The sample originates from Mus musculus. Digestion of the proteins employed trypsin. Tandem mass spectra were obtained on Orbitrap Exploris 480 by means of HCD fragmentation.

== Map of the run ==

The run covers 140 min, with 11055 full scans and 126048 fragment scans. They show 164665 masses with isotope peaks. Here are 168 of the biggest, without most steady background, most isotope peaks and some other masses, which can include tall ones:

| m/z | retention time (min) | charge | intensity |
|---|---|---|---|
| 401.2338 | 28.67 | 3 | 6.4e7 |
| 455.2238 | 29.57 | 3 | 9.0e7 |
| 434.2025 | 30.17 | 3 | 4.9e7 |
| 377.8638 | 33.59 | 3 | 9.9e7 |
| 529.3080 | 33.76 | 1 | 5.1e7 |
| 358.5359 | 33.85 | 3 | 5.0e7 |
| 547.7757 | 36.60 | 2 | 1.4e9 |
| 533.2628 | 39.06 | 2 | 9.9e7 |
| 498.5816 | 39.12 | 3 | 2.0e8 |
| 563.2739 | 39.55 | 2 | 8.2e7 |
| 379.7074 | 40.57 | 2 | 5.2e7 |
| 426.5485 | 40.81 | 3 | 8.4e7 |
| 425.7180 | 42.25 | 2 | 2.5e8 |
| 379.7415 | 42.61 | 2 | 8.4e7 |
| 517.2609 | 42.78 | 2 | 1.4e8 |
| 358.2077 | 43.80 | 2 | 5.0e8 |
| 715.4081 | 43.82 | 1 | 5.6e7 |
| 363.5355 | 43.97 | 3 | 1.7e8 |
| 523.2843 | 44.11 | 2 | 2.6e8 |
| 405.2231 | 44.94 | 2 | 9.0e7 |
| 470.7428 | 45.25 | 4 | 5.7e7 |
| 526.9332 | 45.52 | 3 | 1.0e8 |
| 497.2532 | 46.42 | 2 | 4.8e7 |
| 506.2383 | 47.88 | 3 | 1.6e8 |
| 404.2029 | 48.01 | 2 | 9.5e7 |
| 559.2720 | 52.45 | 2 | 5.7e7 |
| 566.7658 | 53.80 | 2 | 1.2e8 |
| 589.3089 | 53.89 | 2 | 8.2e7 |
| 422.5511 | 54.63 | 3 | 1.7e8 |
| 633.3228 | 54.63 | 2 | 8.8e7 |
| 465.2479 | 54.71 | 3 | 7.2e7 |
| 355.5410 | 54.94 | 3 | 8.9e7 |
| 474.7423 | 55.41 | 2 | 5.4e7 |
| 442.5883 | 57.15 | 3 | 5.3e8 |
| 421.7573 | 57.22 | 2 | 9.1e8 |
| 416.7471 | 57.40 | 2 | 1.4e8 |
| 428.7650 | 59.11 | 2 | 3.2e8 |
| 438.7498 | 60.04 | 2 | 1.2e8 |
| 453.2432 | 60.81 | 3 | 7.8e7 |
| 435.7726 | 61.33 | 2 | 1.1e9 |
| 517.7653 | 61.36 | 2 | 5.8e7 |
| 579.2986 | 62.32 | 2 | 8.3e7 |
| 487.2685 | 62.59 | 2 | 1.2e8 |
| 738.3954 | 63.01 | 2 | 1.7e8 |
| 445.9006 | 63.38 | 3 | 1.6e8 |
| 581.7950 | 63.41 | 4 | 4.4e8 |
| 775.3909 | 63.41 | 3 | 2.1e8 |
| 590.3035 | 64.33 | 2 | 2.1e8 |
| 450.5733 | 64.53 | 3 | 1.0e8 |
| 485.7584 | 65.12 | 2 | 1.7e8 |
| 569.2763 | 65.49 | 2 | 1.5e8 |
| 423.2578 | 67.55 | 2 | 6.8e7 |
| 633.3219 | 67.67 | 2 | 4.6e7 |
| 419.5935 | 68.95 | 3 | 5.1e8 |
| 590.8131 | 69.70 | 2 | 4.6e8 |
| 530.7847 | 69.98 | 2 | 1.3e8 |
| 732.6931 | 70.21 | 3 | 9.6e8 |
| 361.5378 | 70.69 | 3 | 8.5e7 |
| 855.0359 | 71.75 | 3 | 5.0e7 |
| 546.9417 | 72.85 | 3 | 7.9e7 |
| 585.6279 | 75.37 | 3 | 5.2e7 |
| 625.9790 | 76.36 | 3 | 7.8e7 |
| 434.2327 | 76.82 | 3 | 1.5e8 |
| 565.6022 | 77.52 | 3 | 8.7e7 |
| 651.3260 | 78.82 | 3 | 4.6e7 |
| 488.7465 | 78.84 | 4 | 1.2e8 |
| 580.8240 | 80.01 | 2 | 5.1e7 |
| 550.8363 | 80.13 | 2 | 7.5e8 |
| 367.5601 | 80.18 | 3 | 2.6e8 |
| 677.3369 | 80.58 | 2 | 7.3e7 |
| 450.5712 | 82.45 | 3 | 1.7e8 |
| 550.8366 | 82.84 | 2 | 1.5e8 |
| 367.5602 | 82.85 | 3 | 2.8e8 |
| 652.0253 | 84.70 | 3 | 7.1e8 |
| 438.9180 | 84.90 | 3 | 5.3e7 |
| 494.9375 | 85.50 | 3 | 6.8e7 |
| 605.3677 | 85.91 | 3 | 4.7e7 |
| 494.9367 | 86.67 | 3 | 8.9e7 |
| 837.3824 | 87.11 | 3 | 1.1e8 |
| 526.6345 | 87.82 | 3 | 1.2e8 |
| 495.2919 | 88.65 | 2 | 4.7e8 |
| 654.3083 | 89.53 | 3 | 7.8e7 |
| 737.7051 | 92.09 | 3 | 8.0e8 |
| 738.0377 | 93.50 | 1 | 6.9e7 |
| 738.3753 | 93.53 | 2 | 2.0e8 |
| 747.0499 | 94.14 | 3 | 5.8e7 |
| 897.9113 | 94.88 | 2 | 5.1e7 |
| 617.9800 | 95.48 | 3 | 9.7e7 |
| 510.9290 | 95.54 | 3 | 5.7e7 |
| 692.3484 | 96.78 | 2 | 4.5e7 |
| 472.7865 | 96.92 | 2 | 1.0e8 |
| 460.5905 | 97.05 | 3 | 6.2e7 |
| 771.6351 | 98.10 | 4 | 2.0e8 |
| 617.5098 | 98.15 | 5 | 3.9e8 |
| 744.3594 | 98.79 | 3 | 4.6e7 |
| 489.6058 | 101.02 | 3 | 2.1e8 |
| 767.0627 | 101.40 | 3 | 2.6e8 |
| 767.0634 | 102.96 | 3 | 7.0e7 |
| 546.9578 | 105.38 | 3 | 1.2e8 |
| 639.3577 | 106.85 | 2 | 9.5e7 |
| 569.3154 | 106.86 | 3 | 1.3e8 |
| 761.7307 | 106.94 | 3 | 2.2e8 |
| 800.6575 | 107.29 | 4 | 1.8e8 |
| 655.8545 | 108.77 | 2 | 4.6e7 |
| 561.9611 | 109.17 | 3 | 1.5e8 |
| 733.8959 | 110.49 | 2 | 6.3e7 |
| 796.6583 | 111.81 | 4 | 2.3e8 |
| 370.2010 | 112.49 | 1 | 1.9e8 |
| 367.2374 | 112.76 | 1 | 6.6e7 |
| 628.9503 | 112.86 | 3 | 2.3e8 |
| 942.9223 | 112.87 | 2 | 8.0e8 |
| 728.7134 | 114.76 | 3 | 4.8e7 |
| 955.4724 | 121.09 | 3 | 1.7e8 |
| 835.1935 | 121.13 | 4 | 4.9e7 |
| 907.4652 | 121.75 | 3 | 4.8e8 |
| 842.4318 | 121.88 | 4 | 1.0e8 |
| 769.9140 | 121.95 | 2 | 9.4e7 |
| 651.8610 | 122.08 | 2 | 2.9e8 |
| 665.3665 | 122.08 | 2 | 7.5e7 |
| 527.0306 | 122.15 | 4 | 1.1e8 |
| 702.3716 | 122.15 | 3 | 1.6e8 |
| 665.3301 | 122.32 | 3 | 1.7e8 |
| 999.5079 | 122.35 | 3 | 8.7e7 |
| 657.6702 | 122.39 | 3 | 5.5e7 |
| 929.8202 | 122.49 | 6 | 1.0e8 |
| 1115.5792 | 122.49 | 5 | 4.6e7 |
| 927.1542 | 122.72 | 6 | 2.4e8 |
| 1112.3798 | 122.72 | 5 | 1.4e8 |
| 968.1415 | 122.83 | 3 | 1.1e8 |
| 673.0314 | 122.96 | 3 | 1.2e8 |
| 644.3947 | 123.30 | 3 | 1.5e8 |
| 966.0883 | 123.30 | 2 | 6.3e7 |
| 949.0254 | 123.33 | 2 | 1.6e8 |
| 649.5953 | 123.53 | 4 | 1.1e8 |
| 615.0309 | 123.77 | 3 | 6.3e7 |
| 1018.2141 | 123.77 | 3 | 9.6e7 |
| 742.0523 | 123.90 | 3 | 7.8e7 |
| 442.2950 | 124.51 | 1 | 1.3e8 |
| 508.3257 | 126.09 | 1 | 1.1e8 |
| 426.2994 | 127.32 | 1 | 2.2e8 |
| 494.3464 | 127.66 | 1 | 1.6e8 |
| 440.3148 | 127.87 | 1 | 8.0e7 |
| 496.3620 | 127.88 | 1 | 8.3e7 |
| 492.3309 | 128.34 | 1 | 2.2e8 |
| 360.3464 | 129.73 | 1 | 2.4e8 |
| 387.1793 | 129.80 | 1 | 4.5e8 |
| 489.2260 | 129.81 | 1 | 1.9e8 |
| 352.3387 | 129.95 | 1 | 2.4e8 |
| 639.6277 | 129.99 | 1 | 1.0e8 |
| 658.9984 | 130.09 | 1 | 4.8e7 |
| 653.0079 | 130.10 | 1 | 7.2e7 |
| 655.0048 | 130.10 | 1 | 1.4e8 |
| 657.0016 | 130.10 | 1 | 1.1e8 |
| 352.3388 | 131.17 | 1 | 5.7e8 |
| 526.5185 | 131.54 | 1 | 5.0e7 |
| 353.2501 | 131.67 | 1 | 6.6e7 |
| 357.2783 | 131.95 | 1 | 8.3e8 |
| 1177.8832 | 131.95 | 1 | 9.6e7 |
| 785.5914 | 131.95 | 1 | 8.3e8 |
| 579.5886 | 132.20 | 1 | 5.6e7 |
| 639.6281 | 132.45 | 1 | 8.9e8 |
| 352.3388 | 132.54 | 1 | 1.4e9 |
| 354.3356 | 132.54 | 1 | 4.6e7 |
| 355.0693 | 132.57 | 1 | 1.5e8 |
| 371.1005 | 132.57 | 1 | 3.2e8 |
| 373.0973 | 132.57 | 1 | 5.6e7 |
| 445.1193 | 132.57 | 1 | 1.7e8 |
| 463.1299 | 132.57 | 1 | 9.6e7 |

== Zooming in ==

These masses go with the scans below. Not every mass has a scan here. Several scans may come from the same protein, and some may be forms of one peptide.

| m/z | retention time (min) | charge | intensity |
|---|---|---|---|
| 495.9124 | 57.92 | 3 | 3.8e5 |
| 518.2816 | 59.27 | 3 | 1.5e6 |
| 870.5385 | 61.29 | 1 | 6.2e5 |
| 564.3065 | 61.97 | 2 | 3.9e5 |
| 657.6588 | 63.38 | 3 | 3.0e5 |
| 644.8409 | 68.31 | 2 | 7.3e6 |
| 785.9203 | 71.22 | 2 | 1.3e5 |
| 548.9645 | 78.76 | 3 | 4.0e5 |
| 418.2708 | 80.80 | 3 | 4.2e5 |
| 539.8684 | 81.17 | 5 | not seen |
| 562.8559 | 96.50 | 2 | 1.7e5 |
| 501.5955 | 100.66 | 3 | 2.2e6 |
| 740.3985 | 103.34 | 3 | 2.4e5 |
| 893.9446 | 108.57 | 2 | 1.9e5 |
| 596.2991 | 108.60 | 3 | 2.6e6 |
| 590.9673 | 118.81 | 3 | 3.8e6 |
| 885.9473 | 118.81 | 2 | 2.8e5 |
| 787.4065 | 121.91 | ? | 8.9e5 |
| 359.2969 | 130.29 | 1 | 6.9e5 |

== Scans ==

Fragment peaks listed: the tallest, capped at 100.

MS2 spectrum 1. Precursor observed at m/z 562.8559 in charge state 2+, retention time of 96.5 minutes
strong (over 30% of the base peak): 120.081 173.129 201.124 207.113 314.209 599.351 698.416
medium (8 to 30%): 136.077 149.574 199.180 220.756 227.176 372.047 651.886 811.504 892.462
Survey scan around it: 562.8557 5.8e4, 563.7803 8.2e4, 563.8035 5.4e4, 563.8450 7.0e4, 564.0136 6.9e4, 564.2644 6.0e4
Proposed peptide: SLLLVPNGALK (good)
Protein: COMM domain-containing protein 7 (Commd7, Q8BG94)
Peak assignments: 173.129 (a2), 199.180 (LL-CO internal), 201.124 (b2), 227.176 (LL internal), 314.209 (b3), 599.351 (y6), 698.416 (y7), 811.504 (y8)

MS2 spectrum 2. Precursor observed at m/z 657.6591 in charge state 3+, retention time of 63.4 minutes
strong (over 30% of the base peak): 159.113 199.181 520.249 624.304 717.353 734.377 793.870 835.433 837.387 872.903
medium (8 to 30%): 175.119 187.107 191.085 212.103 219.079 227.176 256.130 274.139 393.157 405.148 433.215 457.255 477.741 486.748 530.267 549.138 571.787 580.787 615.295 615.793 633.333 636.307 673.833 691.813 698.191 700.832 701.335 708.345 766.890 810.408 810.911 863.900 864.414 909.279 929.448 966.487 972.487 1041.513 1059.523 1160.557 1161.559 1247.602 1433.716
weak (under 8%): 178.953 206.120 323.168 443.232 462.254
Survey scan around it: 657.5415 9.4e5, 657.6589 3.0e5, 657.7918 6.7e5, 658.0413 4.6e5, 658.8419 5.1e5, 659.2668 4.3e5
Proposed peptide: ILASWEENDRVQSGGGPR (firm)
Protein: Serine/threonine-protein phosphatase 6 regulatory subunit 1 (Ppp6r1, Q7TSI3)
Peak assignments: 175.119 (y1), 199.181 (a2), 212.103 (GGP internal), 227.176 (b2), 443.232 (y5), 457.255 (y9++), 530.267 (y6), 571.787 (y11++), 636.307 (y12++), 700.832 (y13++), 701.335 (y13++ isotope), 793.870 (y14++), 837.387 (y15++), 863.900 (y16-H2O++), 872.903 (y16++), 929.448 (y17++)

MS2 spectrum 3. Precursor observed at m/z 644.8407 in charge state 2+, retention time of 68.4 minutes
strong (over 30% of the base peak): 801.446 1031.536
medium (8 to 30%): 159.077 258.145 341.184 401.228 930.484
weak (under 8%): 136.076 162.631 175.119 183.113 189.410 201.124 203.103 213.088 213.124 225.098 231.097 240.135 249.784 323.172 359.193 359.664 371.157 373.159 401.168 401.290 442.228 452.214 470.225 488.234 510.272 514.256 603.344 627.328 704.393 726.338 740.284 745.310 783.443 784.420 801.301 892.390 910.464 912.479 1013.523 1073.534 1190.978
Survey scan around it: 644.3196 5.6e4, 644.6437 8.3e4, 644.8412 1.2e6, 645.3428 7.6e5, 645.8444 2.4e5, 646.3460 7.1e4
Proposed peptide: TGVTEPTSDILR (firm)
Protein: a variant or close relative of Mast cell protease 4 (Mcpt4, P21812)
Peak assignments: 159.077 (b2), 175.119 (y1), 183.113 (VT-H2O internal), 201.124 (VT internal), 203.103 (TE-CO internal), 213.088 (TE-H2O internal), 231.097 (TE internal), 240.135 (b3-H2O), 258.145 (b3), 341.184 (b4-H2O), 359.193 (b4), 401.168 (PTSD internal), 401.228 (y7++), 401.290 (y3), 470.225 (b5-H2O), 488.234 (b5), 603.344 (y5), 704.393 (y6), 783.443 (y7-H2O), 784.420 (y7-NH3), 801.446 (y7), 912.479 (y8-H2O), 930.484 (y8), 1013.523 (y9-H2O), 1031.536 (y9)

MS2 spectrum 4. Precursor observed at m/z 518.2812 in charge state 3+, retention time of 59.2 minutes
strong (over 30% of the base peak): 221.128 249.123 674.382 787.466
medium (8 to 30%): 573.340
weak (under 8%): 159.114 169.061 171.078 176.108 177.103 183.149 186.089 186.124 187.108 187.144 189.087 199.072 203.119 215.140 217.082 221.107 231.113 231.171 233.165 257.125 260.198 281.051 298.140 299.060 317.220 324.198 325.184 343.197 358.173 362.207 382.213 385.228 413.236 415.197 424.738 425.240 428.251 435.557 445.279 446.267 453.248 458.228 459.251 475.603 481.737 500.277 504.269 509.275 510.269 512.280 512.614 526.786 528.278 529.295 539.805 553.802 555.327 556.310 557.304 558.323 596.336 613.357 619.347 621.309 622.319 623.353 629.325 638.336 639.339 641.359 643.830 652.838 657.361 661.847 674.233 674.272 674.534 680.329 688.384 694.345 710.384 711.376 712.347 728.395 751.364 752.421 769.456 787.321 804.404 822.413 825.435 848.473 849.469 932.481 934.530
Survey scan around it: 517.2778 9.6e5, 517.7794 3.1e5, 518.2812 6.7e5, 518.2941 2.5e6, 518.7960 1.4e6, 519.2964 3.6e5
Proposed peptide: no confident match

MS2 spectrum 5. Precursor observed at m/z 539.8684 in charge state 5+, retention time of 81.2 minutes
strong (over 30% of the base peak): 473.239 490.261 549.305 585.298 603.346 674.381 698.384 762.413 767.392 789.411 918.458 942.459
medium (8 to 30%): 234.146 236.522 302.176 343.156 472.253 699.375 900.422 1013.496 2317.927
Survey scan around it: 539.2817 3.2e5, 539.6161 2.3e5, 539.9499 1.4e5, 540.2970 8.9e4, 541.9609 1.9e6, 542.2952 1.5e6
Proposed peptide: unknown

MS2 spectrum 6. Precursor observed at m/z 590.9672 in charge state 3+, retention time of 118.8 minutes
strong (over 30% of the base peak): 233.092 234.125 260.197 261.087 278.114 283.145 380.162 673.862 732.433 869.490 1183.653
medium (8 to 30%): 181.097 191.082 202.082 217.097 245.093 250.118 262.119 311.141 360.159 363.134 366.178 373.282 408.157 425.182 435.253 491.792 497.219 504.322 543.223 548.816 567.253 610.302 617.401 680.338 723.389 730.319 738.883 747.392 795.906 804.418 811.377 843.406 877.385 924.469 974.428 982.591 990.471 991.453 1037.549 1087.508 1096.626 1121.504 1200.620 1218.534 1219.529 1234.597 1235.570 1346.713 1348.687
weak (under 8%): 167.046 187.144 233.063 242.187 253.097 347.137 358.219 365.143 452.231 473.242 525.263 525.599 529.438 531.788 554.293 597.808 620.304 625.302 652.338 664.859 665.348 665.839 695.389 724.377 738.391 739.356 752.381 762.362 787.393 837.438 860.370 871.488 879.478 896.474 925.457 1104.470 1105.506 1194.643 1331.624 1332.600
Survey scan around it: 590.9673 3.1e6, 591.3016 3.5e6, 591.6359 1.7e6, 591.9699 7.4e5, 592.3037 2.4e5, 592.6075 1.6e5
Proposed peptide: YNFYSNLHDIMLLK (firm)
Protein: Mast cell protease 4 (Mcpt4, P21812)
Peak assignments: 187.144 (y3++), 202.082 (SN internal), 234.125 (NF-CO internal), 242.187 (y2-H2O), 250.118 (a2), 260.197 (y2), 261.087 (b2-NH3), 262.119 (NF internal), 278.114 (b2), 283.145 (FY-CO internal), 311.141 (FY internal), 358.219 (IML internal), 360.159 (DIM internal), 366.178 (LHD internal), 373.282 (y3), 408.157 (b3-NH3), 425.182 (b3), 435.253 (y7++), 473.242 (DIML internal), 491.792 (y8++), 497.219 (HDIM internal), 504.322 (y4), 548.816 (y9++), 617.401 (y5), 664.859 (y11-H2O++), 665.348 (y11-NH3++), 673.862 (y11++), 732.433 (y6), 738.391 (y12-H2O++), 738.883 (y12-NH3++), 747.392 (y12++), 795.906 (y13-NH3++), 804.418 (y13++), 869.490 (y7), 1096.626 (y9), 1183.653 (y10), 1346.713 (y11)

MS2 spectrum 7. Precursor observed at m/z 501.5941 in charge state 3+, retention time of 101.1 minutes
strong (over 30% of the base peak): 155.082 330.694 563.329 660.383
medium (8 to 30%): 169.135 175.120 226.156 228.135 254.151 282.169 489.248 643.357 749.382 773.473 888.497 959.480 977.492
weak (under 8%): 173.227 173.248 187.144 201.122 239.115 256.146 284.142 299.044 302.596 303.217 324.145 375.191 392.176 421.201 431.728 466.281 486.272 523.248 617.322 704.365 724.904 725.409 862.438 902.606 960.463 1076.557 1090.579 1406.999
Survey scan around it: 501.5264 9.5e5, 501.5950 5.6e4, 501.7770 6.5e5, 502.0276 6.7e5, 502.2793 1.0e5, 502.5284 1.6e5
Proposed peptide: NLANLEVSEGDTIK (good)
Protein: Titin (Ttn, A2ASS6)
Peak assignments: 228.135 (b2), 375.191 (y7++), 489.248 (y9++), 749.382 (y7), 959.480 (y9-H2O), 960.463 (y9-NH3), 977.492 (y9), 1090.579 (y10)

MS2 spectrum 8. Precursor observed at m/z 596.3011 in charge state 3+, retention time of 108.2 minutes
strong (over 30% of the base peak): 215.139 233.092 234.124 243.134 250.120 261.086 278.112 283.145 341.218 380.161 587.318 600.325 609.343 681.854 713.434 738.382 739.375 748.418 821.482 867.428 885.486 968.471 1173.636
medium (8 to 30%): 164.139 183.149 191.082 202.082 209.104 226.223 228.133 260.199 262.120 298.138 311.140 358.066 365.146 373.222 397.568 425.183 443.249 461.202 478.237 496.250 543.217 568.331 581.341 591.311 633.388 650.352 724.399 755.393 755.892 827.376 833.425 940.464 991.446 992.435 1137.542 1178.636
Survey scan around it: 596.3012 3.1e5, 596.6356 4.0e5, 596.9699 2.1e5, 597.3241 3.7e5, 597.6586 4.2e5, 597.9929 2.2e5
Compared with scan 6, this peptide measures about 16.00 Da heavier. Recurring here: scan 6's b2, b3 and y2. Moved by the same mass, divided by the ion's charge: scan 6's y6 to 748.418, y7 to 885.486, y7++ to 443.249, y11++ to 681.854, y12++ to 755.393.
Proposed peptide: YNFYSNLHDIM[+15.9949]LLK (good)
Protein: Mast cell protease 4 (Mcpt4, P21812)
Peak assignments: 250.120 (a2), 260.199 (y2), 261.086 (b2-NH3), 278.112 (b2), 365.146 (YSN internal), 425.183 (b3), 443.249 (y7++), 591.311 (y10-H2O++), 600.325 (y10++), 681.854 (y11++), 748.418 (y6), 755.393 (y12++), 755.892 (y12++ isotope), 821.482 (y7-CH4SO), 885.486 (y7)

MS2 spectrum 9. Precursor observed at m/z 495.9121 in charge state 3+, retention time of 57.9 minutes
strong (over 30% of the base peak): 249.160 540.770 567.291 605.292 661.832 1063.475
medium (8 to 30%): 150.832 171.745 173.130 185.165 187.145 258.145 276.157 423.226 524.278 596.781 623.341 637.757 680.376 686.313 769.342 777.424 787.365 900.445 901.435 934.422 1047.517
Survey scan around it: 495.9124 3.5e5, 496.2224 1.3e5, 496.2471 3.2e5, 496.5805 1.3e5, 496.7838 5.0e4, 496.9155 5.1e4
Proposed peptide: YLEDRGEVTFEK (firm)
Protein: Beta-adrenergic receptor kinase 1 (Grk2, Q99MK8)
Peak assignments: 249.160 (a2), 258.145 (y2-H2O), 276.157 (y2), 423.226 (y3), 524.278 (y4), 540.770 (y9++), 596.781 (b10-H2O++), 605.292 (y10++), 623.341 (y5), 661.832 (y11++)

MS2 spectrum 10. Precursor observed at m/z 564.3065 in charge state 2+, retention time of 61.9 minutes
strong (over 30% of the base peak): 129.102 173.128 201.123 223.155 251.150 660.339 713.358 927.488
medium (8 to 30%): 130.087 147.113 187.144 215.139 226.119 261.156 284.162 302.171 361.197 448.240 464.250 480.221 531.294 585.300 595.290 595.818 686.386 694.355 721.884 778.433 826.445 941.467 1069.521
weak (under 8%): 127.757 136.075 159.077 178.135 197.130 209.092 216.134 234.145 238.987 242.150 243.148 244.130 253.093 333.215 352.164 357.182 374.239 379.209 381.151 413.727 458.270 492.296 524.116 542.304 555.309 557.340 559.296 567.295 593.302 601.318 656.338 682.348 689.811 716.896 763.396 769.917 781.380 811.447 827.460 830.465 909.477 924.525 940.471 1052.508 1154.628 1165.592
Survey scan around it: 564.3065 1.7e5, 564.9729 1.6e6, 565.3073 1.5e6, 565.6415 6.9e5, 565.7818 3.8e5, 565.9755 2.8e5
Proposed peptide: TVTLGAHDVSK (firm)
Protein: Mast cell protease 4 (Mcpt4, P21812) (or a close relative)
Peak assignments: 129.102 (y1-H2O), 130.087 (y1-NH3), 147.113 (y1), 173.128 (a2), 187.144 (TL-CO internal), 197.130 (TL-H2O internal), 201.123 (b2), 215.139 (TL internal), 216.134 (y2-H2O), 234.145 (y2), 242.150 (LGA internal), 253.093 (HD internal), 284.162 (b3-H2O), 302.171 (b3), 333.215 (y3), 352.164 (HDV internal), 357.182 (y7++), 379.209 (LGAH internal), 381.151 (GAHD internal), 413.727 (y8++), 448.240 (y4), 464.250 (y9++), 555.309 (precursor-H2O++), 567.295 (y5-H2O), 585.300 (y5), 656.338 (y6), 713.358 (y7), 826.445 (y8), 909.477 (y9-H2O), 927.488 (y9)

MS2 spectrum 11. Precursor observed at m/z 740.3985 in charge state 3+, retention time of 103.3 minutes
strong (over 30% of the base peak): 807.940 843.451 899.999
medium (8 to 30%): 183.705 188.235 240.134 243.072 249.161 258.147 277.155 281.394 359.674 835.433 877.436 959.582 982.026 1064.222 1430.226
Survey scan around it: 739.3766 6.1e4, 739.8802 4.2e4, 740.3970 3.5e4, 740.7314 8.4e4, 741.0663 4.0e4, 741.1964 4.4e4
Proposed peptide: GSIYLAGQNLQDVSLESLRR (good)
Protein: Iron-sulfur clusters transporter ABCB7, mitochondrial (Abcb7, Q61102)
Peak assignments: 240.134 (b3-H2O), 249.161 (IY-CO internal), 258.147 (b3), 277.155 (IY internal), 807.940 (y14++), 843.451 (y15++), 899.999 (y16++), 959.582 (y8)

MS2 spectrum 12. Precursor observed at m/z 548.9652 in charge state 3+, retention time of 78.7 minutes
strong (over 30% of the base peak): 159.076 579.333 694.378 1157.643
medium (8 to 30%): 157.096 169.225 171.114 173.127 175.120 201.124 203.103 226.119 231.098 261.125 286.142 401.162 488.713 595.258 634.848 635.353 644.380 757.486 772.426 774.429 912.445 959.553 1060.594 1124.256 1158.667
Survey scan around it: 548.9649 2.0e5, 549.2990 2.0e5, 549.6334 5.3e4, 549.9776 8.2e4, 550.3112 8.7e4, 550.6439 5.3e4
Compared with scan 3, this peptide measures about 356.21 Da heavier. The peaks in common include that scan's b2. Shifted by that mass, divided by the ion's charge: scan 3's y3 to 757.486 (y6 here), y5 to 959.553 (y8 here), y6 to 1060.594 (y9 here), y7 to 1157.643 (y10 here), y7++ to 579.333 (y10++ here).
Proposed peptide: TGVTEPTSDILREVK (firm)
Protein: a variant or close relative of Mast cell protease 4 (Mcpt4, P21812)
Peak assignments: 157.096 (GV internal), 159.076 (b2), 173.127 (VT-CO internal), 201.124 (VT internal), 203.103 (TE-CO internal), 231.098 (TE internal), 286.142 (PTS internal), 579.333 (y10++), 634.848 (y11-H2O++), 635.353 (y11-H2O++ isotope), 694.378 (y12++), 757.486 (y6), 772.426 (y14++), 959.553 (y8), 1060.594 (y9), 1157.643 (y10)

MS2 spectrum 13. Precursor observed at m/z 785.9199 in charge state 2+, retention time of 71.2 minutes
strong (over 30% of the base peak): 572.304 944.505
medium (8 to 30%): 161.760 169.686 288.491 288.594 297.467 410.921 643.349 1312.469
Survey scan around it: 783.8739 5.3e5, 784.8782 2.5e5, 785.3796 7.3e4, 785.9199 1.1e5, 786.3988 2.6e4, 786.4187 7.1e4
Proposed peptide: LESPTVSTLAPPSSGK (tentative)
Protein: Pyrroline-5-carboxylate reductase 2 (Pycr2, Q922Q4), if the peptide is right
Peak assignments: 572.304 (y6), 643.349 (y7), 944.505 (y10)

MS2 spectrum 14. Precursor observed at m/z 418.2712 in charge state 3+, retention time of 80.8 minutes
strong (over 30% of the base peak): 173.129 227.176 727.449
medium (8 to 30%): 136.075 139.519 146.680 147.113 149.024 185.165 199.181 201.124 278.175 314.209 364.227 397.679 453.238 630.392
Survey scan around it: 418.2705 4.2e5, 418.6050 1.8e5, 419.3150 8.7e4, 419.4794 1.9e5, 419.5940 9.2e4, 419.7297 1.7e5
Against scan 1, the neutral mass is about 128.09 Da heavier. Shared peaks include scan 1's b2 and b3. Moved by the same mass: scan 1's y6 to 727.449 (y7 here).
Proposed peptide: SLLLVPNGALKK (good)
Protein: COMM domain-containing protein 7 (Commd7, Q8BG94)
Peak assignments: 147.113 (y1), 173.129 (a2), 199.181 (LL-CO internal), 201.124 (b2), 227.176 (LL internal), 314.209 (b3), 364.227 (y7++), 630.392 (y6), 727.449 (y7)

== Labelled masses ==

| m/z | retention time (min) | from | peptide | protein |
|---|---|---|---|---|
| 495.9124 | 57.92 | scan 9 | YLEDRGEVTFEK | Grk2 |
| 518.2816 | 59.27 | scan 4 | unknown | - |
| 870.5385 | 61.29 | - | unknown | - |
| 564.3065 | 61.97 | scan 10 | TVTLGAHDVSK | Mcpt4 (or a close relative) |
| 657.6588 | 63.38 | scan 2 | ILASWEENDRVQSGGGPR | Ppp6r1 |
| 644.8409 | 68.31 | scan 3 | TGVTEPTSDILR | a variant or close relative of Mcpt4 |
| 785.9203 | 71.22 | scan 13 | LESPTVSTLAPPSSGK (uncertain) | Pycr2, if the peptide is right |
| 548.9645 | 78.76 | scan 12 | TGVTEPTSDILREVK | a variant or close relative of Mcpt4 |
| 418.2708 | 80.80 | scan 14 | SLLLVPNGALKK | Commd7 |
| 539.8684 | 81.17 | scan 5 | unknown | - |
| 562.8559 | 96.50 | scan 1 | SLLLVPNGALK | Commd7 |
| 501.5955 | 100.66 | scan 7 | NLANLEVSEGDTIK | Ttn |
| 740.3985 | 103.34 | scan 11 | GSIYLAGQNLQDVSLESLRR | Abcb7 |
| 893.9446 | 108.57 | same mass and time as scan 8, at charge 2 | YNFYSNLHDIM[+15.9949]LLK | Mcpt4 |
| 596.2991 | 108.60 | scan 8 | YNFYSNLHDIM[+15.9949]LLK | Mcpt4 |
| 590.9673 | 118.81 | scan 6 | YNFYSNLHDIMLLK | Mcpt4 |
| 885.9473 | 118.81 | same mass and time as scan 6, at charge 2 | YNFYSNLHDIMLLK | Mcpt4 |
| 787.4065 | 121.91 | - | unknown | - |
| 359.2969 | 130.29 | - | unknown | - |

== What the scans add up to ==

- Scans 1 and 14: 2 peptides of COMM domain-containing protein 7 (Commd7, Q8BG94). These scans cover residues 74-85 of its 200 residues.
- Scans 3, 6, 8, 10 and 12: 4 peptides of Mast cell protease 4 (Mcpt4, P21812) or of its close relatives.